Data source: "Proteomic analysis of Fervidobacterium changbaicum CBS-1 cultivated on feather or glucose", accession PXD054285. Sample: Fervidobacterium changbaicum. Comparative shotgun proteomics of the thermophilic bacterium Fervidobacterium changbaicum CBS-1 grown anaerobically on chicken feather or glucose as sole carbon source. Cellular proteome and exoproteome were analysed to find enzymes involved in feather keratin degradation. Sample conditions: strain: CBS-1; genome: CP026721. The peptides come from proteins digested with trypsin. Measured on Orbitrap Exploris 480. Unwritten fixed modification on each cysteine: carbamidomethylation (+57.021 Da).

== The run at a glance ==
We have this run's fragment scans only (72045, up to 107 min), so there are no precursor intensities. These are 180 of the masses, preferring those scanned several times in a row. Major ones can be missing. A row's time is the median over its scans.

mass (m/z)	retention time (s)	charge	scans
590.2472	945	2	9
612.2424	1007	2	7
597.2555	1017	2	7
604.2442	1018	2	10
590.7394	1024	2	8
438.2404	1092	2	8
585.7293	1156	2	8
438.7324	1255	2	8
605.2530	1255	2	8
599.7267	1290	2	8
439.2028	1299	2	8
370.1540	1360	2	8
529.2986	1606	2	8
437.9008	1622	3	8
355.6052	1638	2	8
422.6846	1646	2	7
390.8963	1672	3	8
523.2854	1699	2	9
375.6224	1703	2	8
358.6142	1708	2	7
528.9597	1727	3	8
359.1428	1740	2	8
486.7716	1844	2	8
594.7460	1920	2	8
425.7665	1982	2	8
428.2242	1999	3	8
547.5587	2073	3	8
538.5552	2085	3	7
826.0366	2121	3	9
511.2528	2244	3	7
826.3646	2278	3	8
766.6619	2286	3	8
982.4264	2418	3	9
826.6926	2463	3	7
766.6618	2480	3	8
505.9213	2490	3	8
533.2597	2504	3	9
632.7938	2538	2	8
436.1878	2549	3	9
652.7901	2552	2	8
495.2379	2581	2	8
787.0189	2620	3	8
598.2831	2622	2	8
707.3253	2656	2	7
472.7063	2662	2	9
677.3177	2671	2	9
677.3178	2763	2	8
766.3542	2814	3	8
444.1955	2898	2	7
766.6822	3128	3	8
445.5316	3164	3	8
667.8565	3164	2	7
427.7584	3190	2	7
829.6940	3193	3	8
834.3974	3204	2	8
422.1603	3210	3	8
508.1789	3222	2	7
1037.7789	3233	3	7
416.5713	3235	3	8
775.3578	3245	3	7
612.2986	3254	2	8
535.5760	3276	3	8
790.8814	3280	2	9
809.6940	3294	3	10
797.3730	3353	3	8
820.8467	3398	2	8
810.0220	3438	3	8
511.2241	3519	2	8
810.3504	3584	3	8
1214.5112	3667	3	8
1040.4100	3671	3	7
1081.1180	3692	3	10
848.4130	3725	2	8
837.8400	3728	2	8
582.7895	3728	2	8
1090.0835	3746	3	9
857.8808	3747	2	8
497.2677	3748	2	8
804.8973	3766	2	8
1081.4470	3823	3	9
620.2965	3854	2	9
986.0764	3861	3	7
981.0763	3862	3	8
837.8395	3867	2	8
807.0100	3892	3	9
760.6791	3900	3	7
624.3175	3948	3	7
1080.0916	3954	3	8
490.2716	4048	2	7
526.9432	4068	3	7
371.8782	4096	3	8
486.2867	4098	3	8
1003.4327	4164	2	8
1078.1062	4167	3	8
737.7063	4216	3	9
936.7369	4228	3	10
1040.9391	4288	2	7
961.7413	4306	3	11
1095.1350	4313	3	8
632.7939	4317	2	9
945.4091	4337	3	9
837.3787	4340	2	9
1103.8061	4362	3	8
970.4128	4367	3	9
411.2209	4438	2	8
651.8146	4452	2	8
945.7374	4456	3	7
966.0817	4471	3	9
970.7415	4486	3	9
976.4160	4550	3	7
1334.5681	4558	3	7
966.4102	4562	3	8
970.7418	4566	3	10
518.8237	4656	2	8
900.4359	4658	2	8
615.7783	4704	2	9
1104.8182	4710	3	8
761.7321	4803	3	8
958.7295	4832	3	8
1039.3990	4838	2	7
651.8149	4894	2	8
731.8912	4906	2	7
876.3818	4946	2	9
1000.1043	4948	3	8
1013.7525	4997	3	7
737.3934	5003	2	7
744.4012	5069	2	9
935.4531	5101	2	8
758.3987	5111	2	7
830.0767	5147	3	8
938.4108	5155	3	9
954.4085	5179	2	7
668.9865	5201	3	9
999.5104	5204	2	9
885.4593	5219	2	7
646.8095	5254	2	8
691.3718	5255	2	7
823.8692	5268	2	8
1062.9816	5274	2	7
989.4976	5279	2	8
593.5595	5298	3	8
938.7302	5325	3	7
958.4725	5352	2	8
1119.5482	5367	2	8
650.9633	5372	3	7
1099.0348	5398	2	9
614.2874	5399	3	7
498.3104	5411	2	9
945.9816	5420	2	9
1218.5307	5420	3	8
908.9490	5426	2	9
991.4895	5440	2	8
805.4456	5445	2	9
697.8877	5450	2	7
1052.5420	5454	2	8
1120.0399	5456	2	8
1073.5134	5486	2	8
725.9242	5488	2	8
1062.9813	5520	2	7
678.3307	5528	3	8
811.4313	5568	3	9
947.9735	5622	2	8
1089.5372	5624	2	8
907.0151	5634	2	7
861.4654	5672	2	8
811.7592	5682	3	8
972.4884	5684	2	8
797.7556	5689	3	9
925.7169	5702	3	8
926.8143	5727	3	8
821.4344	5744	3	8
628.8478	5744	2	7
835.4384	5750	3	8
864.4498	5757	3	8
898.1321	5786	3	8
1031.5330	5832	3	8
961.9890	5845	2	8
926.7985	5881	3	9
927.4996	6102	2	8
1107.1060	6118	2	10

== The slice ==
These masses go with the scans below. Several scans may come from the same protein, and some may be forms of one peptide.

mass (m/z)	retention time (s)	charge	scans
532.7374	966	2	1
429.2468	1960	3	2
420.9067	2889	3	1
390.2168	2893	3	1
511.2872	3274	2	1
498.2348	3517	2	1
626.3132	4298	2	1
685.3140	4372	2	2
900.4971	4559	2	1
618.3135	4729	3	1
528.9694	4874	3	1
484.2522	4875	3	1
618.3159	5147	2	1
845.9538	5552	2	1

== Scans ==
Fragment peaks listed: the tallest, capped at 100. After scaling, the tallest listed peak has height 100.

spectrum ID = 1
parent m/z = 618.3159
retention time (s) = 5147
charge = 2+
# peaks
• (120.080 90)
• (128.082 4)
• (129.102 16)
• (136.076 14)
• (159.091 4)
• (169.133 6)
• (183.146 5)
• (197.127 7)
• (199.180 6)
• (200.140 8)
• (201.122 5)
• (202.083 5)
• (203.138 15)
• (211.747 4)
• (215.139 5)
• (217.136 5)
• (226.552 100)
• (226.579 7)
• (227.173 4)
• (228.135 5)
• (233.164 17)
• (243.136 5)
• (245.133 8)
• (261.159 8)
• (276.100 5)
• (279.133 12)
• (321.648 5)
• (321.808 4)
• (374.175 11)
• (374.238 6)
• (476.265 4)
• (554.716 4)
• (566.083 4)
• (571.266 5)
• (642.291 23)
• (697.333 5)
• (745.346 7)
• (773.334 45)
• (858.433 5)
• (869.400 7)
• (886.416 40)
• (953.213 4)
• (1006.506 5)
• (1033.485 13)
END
Ions assigned:
m/z 203.138: y2
m/z 571.266: b5
m/z 642.291: b6
m/z 321.648: b6^2
m/z 773.334: b7
m/z 886.416: b8
m/z 1033.485: b9
m/z 869.400: b8-NH3
m/z 233.164: int IF-CO
m/z 261.159: int IF
m/z 374.238: int IFL
m/z 120.080: Imm-F
m/z 136.076: Imm-Y
Proposed sequence: HVGYNAMIFLA
Estimated confidence: secure
From: Sugar ABC transporter permease (CBS1_09105, A0ABX5QTU4)

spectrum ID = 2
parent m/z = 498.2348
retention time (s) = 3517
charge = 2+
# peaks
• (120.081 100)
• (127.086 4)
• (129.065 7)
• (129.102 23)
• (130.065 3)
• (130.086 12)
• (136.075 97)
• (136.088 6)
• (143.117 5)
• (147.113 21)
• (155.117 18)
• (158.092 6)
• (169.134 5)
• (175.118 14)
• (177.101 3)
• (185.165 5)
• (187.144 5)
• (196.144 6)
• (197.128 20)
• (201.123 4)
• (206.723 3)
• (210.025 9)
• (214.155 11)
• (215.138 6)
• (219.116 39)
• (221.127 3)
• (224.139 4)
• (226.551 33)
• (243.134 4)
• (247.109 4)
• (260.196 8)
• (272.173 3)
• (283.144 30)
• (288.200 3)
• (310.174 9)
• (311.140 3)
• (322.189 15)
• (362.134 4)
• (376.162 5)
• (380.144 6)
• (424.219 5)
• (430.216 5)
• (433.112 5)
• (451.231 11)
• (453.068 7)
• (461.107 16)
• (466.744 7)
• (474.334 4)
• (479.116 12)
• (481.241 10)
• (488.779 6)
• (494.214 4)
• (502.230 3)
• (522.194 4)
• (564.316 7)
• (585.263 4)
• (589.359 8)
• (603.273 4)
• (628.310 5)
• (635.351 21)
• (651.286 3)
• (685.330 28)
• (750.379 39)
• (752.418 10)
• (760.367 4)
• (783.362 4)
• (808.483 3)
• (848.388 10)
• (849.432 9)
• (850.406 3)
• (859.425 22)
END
Ions assigned:
m/z 147.113: y1
m/z 310.174: y2
m/z 424.219: y3
m/z 481.241: y4
m/z 628.310: y5
m/z 685.330: y6
m/z 848.388: y7
m/z 311.140: b2
m/z 129.102: y1-H2O
m/z 130.086: y1-NH3
m/z 283.144: a2
m/z 376.162: int GFGN
m/z 120.081: Imm-F
m/z 136.075: Imm-Y
Proposed sequence: FYGFGNYK
Estimated confidence: secure
From: Sugar ABC transporter permease (CBS1_09105, A0ABX5QTU4)

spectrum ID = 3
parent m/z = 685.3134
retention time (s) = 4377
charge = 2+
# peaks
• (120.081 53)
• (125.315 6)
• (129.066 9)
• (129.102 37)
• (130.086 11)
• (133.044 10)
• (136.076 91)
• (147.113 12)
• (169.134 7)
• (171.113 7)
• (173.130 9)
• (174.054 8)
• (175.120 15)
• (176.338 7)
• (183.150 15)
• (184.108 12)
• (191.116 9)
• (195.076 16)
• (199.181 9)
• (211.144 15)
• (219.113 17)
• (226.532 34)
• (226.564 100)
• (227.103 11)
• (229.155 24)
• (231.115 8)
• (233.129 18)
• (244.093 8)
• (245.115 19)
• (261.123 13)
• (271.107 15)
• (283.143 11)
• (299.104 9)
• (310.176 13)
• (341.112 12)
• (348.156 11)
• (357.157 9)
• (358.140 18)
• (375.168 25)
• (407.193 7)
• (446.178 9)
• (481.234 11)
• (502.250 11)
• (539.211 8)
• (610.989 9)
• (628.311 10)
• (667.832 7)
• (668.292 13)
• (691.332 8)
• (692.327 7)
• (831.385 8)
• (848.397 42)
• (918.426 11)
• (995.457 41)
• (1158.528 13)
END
Relative to scan 2, the neutral mass is about 374.16 Da heavier. Shared peaks include that scan's y1, y2, y5 and y7.
Ions assigned:
m/z 147.113: y1
m/z 310.176: y2
m/z 628.311: y5
m/z 848.397: y7
m/z 995.457: y8
m/z 1158.528: y9
m/z 375.168: b3
m/z 129.102: y1-H2O
m/z 130.086: y1-NH3
m/z 407.193: y3-NH3
m/z 195.076: b2-NH3
m/z 357.157: b3-H2O
m/z 358.140: b3-NH3
m/z 184.108: a2
m/z 233.129: int PY-CO
m/z 261.123: int PY
m/z 120.081: Imm-F
m/z 136.076: Imm-Y
Proposed sequence: NPYFYGFGNYK
Estimated confidence: secure
From: Sugar ABC transporter permease (CBS1_09105, A0ABX5QTU4)

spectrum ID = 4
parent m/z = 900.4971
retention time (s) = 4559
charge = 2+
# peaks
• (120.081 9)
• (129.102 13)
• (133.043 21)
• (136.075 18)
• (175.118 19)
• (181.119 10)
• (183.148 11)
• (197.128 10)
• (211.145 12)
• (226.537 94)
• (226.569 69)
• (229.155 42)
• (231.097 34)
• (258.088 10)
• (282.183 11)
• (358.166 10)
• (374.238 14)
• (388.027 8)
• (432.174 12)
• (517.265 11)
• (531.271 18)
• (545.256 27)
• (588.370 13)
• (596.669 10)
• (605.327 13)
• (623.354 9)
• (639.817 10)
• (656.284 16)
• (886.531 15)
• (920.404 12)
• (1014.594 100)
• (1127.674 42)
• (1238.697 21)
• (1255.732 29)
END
Ions assigned:
m/z 374.238: y4
m/z 588.370: y6
m/z 886.531: y9
m/z 1014.594: y11
m/z 1127.674: y12
m/z 1255.732: y13
m/z 231.097: b2
m/z 432.174: b4
m/z 545.256: b5
m/z 129.102: y1-H2O
m/z 229.155: y2-NH3
m/z 1238.697: y13-NH3
m/z 656.284: b6-NH3
Proposed sequence: TESNIQIGAINATIGAVK
Estimated confidence: probable
From: Type III pantothenate kinase (coaX, A0ABX5QRM2)

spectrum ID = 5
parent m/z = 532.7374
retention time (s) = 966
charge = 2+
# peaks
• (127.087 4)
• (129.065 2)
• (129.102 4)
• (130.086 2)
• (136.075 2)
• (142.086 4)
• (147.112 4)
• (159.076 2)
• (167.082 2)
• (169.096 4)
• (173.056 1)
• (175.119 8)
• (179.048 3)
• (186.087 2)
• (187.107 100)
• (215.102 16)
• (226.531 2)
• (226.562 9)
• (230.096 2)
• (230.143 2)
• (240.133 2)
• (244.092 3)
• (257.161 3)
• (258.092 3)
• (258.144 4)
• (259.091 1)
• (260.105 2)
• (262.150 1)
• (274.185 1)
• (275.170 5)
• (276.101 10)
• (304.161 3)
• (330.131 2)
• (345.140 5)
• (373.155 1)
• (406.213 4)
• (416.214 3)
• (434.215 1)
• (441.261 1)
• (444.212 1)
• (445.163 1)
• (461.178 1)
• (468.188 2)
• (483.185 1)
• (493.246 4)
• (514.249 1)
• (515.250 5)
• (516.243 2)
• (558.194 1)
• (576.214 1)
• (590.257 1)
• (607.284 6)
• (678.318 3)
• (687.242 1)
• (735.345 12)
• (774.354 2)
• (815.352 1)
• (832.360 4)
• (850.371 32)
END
Ions assigned:
m/z 147.112: y1
m/z 275.170: y2
m/z 406.213: y3
m/z 493.246: y4
m/z 607.284: y5
m/z 678.318: y6
m/z 735.345: y7
m/z 850.371: y8
m/z 215.102: b2
m/z 330.131: b3
m/z 129.102: y1-H2O
m/z 130.086: y1-NH3
m/z 257.161: y2-H2O
m/z 258.144: y2-NH3
m/z 590.257: y5-NH3
m/z 832.360: y8-H2O
m/z 187.107: a2
m/z 129.065: int GA
m/z 173.056: int DG
m/z 186.087: int AN
m/z 244.092: int DGA
m/z 260.105: int MQ
m/z 461.178: int NSMQ
Proposed sequence: DVDGANSMQK
Estimated confidence: secure
From: Sugar ABC transporter permease (CBS1_09105, A0ABX5QTU4)

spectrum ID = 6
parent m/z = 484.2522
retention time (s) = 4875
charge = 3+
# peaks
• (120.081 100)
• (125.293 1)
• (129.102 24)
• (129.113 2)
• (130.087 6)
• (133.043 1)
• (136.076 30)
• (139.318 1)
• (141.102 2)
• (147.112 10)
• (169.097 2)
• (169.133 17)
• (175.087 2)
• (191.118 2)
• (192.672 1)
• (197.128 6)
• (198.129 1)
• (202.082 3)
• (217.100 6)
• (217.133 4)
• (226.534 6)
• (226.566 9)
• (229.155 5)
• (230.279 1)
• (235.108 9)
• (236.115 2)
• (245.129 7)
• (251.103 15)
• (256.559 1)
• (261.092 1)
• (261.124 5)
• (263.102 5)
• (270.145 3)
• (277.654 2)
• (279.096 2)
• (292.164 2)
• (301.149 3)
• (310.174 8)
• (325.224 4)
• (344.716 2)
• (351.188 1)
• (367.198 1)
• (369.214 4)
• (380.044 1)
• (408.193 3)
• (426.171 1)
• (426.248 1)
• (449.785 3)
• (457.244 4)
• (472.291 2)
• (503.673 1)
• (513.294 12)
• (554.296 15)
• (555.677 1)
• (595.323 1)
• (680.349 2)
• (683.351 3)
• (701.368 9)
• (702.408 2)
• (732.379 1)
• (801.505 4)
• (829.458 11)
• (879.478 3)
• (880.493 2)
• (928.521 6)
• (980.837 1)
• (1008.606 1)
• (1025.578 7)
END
Ions assigned:
m/z 147.112: y1
m/z 310.174: y2
m/z 457.244: y3
m/z 554.296: y4
m/z 277.654: y4^2
m/z 701.368: y5
m/z 351.188: y5^2
m/z 829.458: y6
m/z 928.521: y7
m/z 1025.578: y8
m/z 513.294: y8^2
m/z 263.102: b2
m/z 426.171: b3
m/z 129.102: y1-H2O
m/z 130.087: y1-NH3
m/z 292.164: y2-H2O
m/z 732.379: b6-H2O
m/z 235.108: a2
m/z 169.133: int PV-CO
m/z 197.128: int PV
m/z 217.133: int FP-CO
m/z 245.129: int FP
m/z 251.103: int DY-CO
m/z 261.124: int YP
m/z 279.096: int DY
m/z 325.224: int PVK
m/z 408.193: int PFY
m/z 472.291: int PVKF
m/z 120.081: Imm-F
m/z 136.076: Imm-Y
m/z 198.129: int PV M+1
Proposed sequence: FDYPVKFPFYK
Estimated confidence: secure
From: Sugar ABC transporter permease (CBS1_09105, A0ABX5QTU4)

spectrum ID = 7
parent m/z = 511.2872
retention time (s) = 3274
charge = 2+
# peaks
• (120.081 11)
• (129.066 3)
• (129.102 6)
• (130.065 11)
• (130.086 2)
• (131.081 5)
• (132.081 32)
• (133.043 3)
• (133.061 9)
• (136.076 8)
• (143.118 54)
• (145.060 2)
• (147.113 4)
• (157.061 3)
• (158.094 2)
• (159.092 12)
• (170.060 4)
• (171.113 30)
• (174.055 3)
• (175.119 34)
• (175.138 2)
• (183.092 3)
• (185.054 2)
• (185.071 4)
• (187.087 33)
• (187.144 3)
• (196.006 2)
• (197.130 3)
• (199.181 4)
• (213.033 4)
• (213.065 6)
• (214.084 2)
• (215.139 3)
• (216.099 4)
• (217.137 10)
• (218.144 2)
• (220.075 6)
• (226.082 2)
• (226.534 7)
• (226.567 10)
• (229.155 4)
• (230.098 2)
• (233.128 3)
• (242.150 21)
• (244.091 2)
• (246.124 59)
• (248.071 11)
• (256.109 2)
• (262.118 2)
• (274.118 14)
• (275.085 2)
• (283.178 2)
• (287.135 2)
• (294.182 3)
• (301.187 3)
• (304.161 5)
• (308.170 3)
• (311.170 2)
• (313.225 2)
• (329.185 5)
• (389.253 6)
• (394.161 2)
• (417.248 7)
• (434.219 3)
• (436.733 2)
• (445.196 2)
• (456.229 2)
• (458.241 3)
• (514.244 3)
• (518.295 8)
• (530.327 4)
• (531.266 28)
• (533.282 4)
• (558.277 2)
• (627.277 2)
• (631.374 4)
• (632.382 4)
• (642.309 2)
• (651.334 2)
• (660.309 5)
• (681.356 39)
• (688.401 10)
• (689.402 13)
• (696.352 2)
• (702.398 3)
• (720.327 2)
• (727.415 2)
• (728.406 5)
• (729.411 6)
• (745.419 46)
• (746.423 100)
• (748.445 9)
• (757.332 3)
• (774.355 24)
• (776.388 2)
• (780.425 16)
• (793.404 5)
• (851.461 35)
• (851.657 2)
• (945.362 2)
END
Ions assigned:
m/z 175.119: y1
m/z 389.253: y3
m/z 518.295: y4
m/z 681.356: y5
m/z 780.425: y6
m/z 851.461: y7
m/z 171.113: b2
m/z 242.150: b3
m/z 158.094: y1-NH3
m/z 143.118: a2
m/z 394.161: int YET
m/z 136.076: Imm-Y
Proposed sequence: GIAVYETLR
Estimated confidence: favoured
Could also be: GIAVYETIR (outside chance)
From: Aminotransferase IV (CBS1_02900, A0ABX5QQP7)

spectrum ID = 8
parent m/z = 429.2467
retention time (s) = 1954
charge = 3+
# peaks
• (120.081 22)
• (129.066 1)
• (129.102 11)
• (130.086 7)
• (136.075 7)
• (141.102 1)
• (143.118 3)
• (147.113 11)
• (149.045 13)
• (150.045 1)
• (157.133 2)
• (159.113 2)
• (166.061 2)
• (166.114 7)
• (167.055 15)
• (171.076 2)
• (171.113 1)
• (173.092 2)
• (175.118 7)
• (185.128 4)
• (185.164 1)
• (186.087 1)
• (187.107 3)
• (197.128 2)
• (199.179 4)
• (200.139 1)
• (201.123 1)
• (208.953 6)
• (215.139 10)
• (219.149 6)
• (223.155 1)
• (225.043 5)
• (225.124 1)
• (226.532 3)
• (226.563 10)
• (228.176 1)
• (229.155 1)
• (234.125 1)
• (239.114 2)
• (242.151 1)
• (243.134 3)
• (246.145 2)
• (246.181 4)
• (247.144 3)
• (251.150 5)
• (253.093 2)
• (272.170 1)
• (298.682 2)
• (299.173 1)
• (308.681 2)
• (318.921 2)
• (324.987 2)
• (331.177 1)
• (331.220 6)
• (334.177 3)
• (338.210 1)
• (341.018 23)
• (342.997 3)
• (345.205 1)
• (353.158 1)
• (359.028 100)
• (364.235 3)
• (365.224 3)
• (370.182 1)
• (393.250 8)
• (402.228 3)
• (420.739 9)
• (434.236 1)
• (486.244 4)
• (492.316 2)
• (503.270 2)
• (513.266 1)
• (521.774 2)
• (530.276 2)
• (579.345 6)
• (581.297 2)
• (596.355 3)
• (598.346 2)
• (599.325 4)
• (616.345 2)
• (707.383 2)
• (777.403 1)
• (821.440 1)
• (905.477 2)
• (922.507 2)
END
Ions assigned:
m/z 147.113: y1
m/z 246.181: y2
m/z 393.250: y3
m/z 197.128: y3^2
m/z 492.316: y4
m/z 579.345: y5
m/z 821.440: y8
m/z 922.507: y9
m/z 530.276: y10^2
m/z 364.235: b3
m/z 707.383: b7
m/z 129.102: y1-H2O
m/z 130.086: y1-NH3
m/z 229.155: y2-NH3
m/z 345.205: y6-H2O^2
m/z 402.228: y8-H2O^2
m/z 905.477: y9-NH3
m/z 521.774: y10-NH3^2
m/z 777.403: b8-NH3
m/z 199.179: a2
m/z 334.177: int SVF
m/z 353.158: int HTGG
m/z 120.081: Imm-F
Proposed sequence: IIHTGGQSVFVK
Estimated confidence: secure
From: Type III pantothenate kinase (coaX, A0ABX5QRM2)

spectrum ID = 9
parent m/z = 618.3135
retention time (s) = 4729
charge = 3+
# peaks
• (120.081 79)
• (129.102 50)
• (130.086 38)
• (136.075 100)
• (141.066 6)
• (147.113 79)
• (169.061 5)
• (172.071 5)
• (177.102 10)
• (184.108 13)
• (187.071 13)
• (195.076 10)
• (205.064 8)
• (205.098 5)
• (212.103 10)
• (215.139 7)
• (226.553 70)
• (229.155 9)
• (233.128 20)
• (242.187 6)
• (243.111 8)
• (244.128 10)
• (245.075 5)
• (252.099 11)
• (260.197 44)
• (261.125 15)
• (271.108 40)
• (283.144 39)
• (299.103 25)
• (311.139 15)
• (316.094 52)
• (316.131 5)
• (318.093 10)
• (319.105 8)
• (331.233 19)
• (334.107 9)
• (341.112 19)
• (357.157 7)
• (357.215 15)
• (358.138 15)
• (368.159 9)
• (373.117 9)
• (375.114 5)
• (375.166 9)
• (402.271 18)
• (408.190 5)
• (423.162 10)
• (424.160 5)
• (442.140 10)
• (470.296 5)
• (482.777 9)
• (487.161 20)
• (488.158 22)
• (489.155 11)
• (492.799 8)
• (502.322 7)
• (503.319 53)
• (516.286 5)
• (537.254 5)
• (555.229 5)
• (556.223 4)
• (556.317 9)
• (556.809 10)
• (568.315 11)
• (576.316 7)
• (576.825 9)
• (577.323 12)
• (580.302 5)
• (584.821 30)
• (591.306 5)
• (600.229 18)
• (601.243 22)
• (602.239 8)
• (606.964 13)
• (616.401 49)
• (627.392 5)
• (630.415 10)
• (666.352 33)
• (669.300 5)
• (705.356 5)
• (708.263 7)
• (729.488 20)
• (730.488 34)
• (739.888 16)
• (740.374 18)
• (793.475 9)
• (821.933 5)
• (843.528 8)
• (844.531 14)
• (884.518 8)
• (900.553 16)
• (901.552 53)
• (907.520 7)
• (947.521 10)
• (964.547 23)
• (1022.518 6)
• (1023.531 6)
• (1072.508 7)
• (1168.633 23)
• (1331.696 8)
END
Compared with scan 3, the neutral mass is about 483.31 Da heavier. Recurring here: scan 3's b3 and y1. Shifted by that mass: that scan's y2 to 793.475 (y6 here), y7 to 1331.696 (y11 here).
Ions assigned:
m/z 147.113: y1
m/z 260.197: y2
m/z 502.322: y4
m/z 630.415: y5
m/z 793.475: y6
m/z 907.520: y7
m/z 964.547: y8
m/z 482.777: y8^2
m/z 556.317: y9^2
m/z 1168.633: y10
m/z 584.821: y10^2
m/z 1331.696: y11
m/z 666.352: y11^2
m/z 739.888: y12^2
m/z 580.302: y14^3
m/z 212.103: b2
m/z 375.166: b3
m/z 129.102: y1-H2O
m/z 130.086: y1-NH3
m/z 242.187: y2-H2O
m/z 947.521: y8-NH3
m/z 195.076: b2-NH3
m/z 357.157: b3-H2O
m/z 358.138: b3-NH3
m/z 184.108: a2
m/z 368.159: int FYG
m/z 408.190: int PYF
m/z 120.081: Imm-F
m/z 136.075: Imm-Y
Proposed sequence: NPYFYGFGNYKEILK
Estimated confidence: secure
From: Sugar ABC transporter permease (CBS1_09105, A0ABX5QTU4)
Another precursor seems to contribute: EGM(ox)GNIITAALK [z=2] - b2 187.071, y3 331.233, b3 334.107, y4 402.271, y5 503.319, y6 616.401, y7 729.488, y8 843.528, y9 900.553

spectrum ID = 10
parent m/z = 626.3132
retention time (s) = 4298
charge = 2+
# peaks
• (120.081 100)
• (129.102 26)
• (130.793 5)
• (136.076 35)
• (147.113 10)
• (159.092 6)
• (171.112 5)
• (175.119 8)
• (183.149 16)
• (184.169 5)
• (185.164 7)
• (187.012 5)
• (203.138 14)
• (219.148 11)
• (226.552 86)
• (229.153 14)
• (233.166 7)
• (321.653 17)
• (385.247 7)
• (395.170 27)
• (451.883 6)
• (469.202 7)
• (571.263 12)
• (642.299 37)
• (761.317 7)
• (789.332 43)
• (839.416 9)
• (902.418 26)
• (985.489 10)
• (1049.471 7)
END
Relative to scan 1, the neutral mass is about 15.99 Da heavier. The peaks in common include that scan's b5, b6, b6^2 and y2. Shifted by that mass: scan 1's b7 to 789.332, b8 to 902.418.
Ions assigned:
m/z 203.138: y2
m/z 571.263: b5
m/z 642.299: b6
m/z 321.653: b6^2
m/z 789.332: b7
m/z 395.170: b7^2
m/z 902.418: b8
m/z 985.489: b9-CH4SO
m/z 120.081: Imm-F
m/z 136.076: Imm-Y
Proposed sequence: HVGYNAM(ox)IFLA
Estimated confidence: secure
From: Sugar ABC transporter permease (CBS1_09105, A0ABX5QTU4)

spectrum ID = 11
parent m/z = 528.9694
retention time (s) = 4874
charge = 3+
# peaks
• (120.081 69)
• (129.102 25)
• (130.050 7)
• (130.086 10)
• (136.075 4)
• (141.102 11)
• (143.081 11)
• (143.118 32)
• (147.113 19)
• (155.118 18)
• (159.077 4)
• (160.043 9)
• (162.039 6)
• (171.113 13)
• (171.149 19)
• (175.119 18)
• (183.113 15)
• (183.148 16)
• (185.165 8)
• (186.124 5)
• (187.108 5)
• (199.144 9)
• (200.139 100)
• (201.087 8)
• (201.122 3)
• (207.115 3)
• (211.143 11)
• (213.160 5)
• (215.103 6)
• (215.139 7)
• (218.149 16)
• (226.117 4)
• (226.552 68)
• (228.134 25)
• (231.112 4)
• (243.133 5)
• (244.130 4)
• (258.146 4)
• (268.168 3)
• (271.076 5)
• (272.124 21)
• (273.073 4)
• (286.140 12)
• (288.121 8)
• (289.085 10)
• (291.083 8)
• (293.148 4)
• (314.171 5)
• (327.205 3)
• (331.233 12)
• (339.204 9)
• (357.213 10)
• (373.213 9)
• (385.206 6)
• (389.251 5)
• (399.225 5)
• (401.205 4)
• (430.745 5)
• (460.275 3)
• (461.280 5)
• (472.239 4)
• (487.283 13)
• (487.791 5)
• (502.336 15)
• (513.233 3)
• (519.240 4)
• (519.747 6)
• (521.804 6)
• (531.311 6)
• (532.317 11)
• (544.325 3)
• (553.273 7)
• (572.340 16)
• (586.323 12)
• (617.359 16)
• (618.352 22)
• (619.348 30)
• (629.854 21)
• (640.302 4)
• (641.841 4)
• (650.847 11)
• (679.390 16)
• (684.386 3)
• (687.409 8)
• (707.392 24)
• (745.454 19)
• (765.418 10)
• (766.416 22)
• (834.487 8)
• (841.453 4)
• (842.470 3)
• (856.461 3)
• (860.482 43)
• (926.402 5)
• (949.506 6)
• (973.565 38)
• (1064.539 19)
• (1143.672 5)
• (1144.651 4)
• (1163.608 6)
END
Ions assigned:
m/z 175.119: y1
m/z 389.251: y3
m/z 502.336: y4
m/z 617.359: y5
m/z 745.454: y6
m/z 860.482: y7
m/z 430.745: y7^2
m/z 973.565: y8
m/z 487.283: y8^2
m/z 1143.672: y10
m/z 572.340: y10^2
m/z 629.854: y11^2
m/z 679.390: y12^2
m/z 228.134: b2
m/z 327.205: b3
m/z 186.124: y3-H2O^2
m/z 842.470: y7-H2O
m/z 200.139: a2
m/z 272.124: int VDG
m/z 286.140: int DGI
m/z 357.213: int IDK
m/z 385.206: int IVDG
m/z 399.225: int DGII
m/z 472.239: int IDKD
Proposed sequence: NIVDGIIDKDLTLR
Estimated confidence: secure
From: Type III pantothenate kinase (coaX, A0ABX5QRM2)

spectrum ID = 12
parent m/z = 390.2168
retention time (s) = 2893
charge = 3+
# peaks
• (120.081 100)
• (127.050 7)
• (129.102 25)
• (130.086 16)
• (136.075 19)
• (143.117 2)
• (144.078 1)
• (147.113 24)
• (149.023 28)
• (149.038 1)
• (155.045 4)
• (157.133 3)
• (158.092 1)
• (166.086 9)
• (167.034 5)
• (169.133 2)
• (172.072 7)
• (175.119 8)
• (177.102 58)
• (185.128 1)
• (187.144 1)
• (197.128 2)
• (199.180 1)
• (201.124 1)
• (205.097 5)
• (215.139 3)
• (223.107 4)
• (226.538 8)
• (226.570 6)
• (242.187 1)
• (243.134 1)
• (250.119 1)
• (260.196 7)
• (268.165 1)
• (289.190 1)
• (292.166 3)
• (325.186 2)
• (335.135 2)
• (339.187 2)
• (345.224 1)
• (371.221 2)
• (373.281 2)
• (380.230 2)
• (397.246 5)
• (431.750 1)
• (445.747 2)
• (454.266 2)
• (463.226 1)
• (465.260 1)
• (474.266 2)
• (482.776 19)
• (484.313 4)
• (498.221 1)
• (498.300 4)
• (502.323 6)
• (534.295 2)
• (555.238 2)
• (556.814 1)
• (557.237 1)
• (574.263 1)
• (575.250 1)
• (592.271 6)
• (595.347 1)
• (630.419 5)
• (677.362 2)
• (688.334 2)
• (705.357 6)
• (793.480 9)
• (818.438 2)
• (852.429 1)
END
Against scan 9, the neutral mass is about 684.29 Da lighter. The peaks in common include that scan's y1, y2, y4, y5, y6 and y8^2.
Ions assigned:
m/z 147.113: y1
m/z 260.196: y2
m/z 373.281: y3
m/z 187.144: y3^2
m/z 502.323: y4
m/z 630.419: y5
m/z 793.480: y6
m/z 397.246: y6^2
m/z 454.266: y7^2
m/z 482.776: y8^2
m/z 205.097: b2
m/z 129.102: y1-H2O
m/z 130.086: y1-NH3
m/z 242.187: y2-H2O
m/z 484.313: y4-H2O
m/z 474.266: y8-NH3^2
m/z 177.102: a2
m/z 144.078: int GN-CO
m/z 172.072: int GN
m/z 215.139: int EI-CO
m/z 243.134: int EI
m/z 292.166: int YK
m/z 335.135: int GNY
m/z 534.295: int YKEI
m/z 120.081: Imm-F
m/z 136.075: Imm-Y
Proposed sequence: GFGNYKEILK
Estimated confidence: secure
From: Sugar ABC transporter permease (CBS1_09105, A0ABX5QTU4)

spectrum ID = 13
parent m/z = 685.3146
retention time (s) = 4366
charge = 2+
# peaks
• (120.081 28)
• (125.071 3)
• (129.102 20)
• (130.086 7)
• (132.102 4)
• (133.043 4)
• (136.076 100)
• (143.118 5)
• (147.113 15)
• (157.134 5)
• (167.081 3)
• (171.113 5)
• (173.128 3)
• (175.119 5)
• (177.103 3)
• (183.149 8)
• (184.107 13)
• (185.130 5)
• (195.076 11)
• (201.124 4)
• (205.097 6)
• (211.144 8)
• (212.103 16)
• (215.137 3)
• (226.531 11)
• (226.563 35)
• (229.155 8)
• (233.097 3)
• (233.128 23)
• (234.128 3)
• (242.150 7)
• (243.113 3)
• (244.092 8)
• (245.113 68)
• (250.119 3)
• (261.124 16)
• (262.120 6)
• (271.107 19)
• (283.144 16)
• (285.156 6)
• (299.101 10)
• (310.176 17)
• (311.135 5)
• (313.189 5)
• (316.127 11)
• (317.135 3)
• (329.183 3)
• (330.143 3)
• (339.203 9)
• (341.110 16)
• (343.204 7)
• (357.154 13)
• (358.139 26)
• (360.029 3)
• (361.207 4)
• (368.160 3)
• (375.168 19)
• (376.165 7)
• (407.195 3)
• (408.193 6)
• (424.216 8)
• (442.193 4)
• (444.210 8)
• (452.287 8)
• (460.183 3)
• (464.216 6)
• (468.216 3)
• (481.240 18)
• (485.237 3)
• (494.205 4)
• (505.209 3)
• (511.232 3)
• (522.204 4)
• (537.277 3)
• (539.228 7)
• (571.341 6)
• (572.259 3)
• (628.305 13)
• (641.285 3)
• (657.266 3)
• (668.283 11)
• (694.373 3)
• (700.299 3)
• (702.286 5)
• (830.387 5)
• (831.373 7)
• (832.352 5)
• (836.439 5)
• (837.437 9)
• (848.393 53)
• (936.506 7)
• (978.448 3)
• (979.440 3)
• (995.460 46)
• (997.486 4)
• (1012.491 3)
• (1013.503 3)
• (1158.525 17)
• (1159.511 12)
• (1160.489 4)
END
Same precursor as scan 3 and at about the same time. Recurring here: scan 3's b3, y1, y2, y5, y7, y8 and y9.
Ions assigned:
m/z 147.113: y1
m/z 310.176: y2
m/z 424.216: y3
m/z 481.240: y4
m/z 628.305: y5
m/z 848.393: y7
m/z 995.460: y8
m/z 1158.525: y9
m/z 212.103: b2
m/z 375.168: b3
m/z 129.102: y1-H2O
m/z 130.086: y1-NH3
m/z 407.195: y3-NH3
m/z 464.216: y4-NH3
m/z 831.373: y7-NH3
m/z 195.076: b2-NH3
m/z 357.154: b3-H2O
m/z 358.139: b3-NH3
m/z 505.209: b4-NH3
m/z 184.107: a2
m/z 177.103: int GF-CO
m/z 205.097: int GF
m/z 233.128: int PY-CO
m/z 261.124: int PY
m/z 262.120: int GFG
m/z 368.160: int FYG
m/z 408.193: int PYF
m/z 120.081: Imm-F
m/z 136.076: Imm-Y
Proposed sequence: NPYFYGFGNYK
Estimated confidence: secure
From: Sugar ABC transporter permease (CBS1_09105, A0ABX5QTU4)

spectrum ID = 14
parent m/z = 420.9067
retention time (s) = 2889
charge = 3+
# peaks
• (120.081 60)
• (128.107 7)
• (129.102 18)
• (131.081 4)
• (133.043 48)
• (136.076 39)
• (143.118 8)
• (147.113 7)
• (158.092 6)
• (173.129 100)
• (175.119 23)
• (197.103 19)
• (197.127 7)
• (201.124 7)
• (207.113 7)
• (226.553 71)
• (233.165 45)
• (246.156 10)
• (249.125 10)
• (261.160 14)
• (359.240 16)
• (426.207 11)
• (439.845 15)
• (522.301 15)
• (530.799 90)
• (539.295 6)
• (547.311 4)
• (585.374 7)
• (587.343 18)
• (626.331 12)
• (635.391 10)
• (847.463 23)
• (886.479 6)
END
Ions assigned:
m/z 175.119: y1
m/z 246.156: y2
m/z 359.240: y3
m/z 522.301: y4
m/z 635.391: y5
m/z 847.463: y7
m/z 530.799: y9^2
m/z 587.343: y10^2
m/z 201.124: b2
m/z 626.331: b6
m/z 158.092: y1-NH3
m/z 173.129: a2
m/z 426.207: int GRPD
m/z 136.076: Imm-Y
Proposed sequence: SLGRPDIYLAR
Estimated confidence: secure
From: Aminotransferase IV (CBS1_02900, A0ABX5QQP7)

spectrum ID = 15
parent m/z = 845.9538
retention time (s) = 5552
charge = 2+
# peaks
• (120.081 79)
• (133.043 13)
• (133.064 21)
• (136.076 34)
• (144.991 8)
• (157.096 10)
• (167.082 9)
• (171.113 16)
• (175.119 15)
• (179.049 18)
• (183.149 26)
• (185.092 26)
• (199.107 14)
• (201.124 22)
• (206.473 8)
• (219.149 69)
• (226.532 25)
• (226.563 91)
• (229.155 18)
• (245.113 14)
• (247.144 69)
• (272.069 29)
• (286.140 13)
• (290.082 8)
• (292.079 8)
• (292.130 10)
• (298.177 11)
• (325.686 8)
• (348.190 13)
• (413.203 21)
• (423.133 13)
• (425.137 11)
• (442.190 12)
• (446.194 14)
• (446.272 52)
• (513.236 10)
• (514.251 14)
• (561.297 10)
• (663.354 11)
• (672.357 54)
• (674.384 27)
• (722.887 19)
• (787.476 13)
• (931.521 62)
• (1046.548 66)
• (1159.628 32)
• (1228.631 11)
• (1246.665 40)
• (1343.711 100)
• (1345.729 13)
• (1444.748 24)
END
Ions assigned:
m/z 175.119: y1
m/z 446.272: y4
m/z 561.297: y5
m/z 674.384: y6
m/z 787.476: y7
m/z 931.521: y9
m/z 1046.548: y10
m/z 1159.628: y11
m/z 1246.665: y12
m/z 1343.711: y13
m/z 672.357: y13^2
m/z 1444.748: y14
m/z 722.887: y14^2
m/z 247.144: b2
m/z 348.190: b3
m/z 663.354: y13-H2O^2
m/z 219.149: a2
m/z 157.096: int PS-CO
m/z 167.082: int PS-H2O
m/z 171.113: int GI
m/z 185.092: int PS
m/z 199.107: int TP
m/z 201.124: int VT
m/z 286.140: int TPS
m/z 298.177: int VTP
m/z 413.203: int PSLD
m/z 120.081: Imm-F
Proposed sequence: FVTPSLDSGILDGITR
Estimated confidence: secure
From: Aminotransferase IV (CBS1_02900, A0ABX5QQP7)

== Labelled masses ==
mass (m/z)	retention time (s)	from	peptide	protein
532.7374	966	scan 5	DVDGANSMQK	Sugar ABC transporter permease (A0ABX5QTU4)
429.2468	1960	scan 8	IIHTGGQSVFVK	coaX
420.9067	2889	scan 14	SLGRPDIYLAR	Aminotransferase IV (A0ABX5QQP7)
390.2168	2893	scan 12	GFGNYKEILK	Sugar ABC transporter permease (A0ABX5QTU4)
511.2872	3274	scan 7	GIAVYETLR (I or L uncertain)	Aminotransferase IV (A0ABX5QQP7)
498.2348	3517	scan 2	FYGFGNYK	Sugar ABC transporter permease (A0ABX5QTU4)
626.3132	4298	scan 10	HVGYNAM(ox)IFLA	Sugar ABC transporter permease (A0ABX5QTU4)
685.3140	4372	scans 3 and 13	NPYFYGFGNYK	Sugar ABC transporter permease (A0ABX5QTU4)
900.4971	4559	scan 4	TESNIQIGAINATIGAVK	coaX
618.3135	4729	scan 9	NPYFYGFGNYKEILK	Sugar ABC transporter permease (A0ABX5QTU4)
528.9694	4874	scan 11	NIVDGIIDKDLTLR	coaX
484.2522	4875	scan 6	FDYPVKFPFYK	Sugar ABC transporter permease (A0ABX5QTU4)
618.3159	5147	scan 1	HVGYNAMIFLA	Sugar ABC transporter permease (A0ABX5QTU4)
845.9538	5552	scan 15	FVTPSLDSGILDGITR	Aminotransferase IV (A0ABX5QQP7)

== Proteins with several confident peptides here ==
- Scans 1, 2, 3, 5, 6, 9, 10, 12 and 13: 7 peptides of Sugar ABC transporter permease (CBS1_09105, A0ABX5QTU4). These scans cover residues 52-77, 311-321 and 335-344 of its 440 residues.
- Scans 4, 8 and 11: 3 peptides of Type III pantothenate kinase (coaX, A0ABX5QRM2). These scans cover residues 179-196 and 212-237 of its 255 residues.
- Scans 7, 14 and 15: 3 peptides of Aminotransferase IV (CBS1_02900, A0ABX5QQP7). These scans cover residues 25-33, 126-136 and 170-185 of its 256 residues.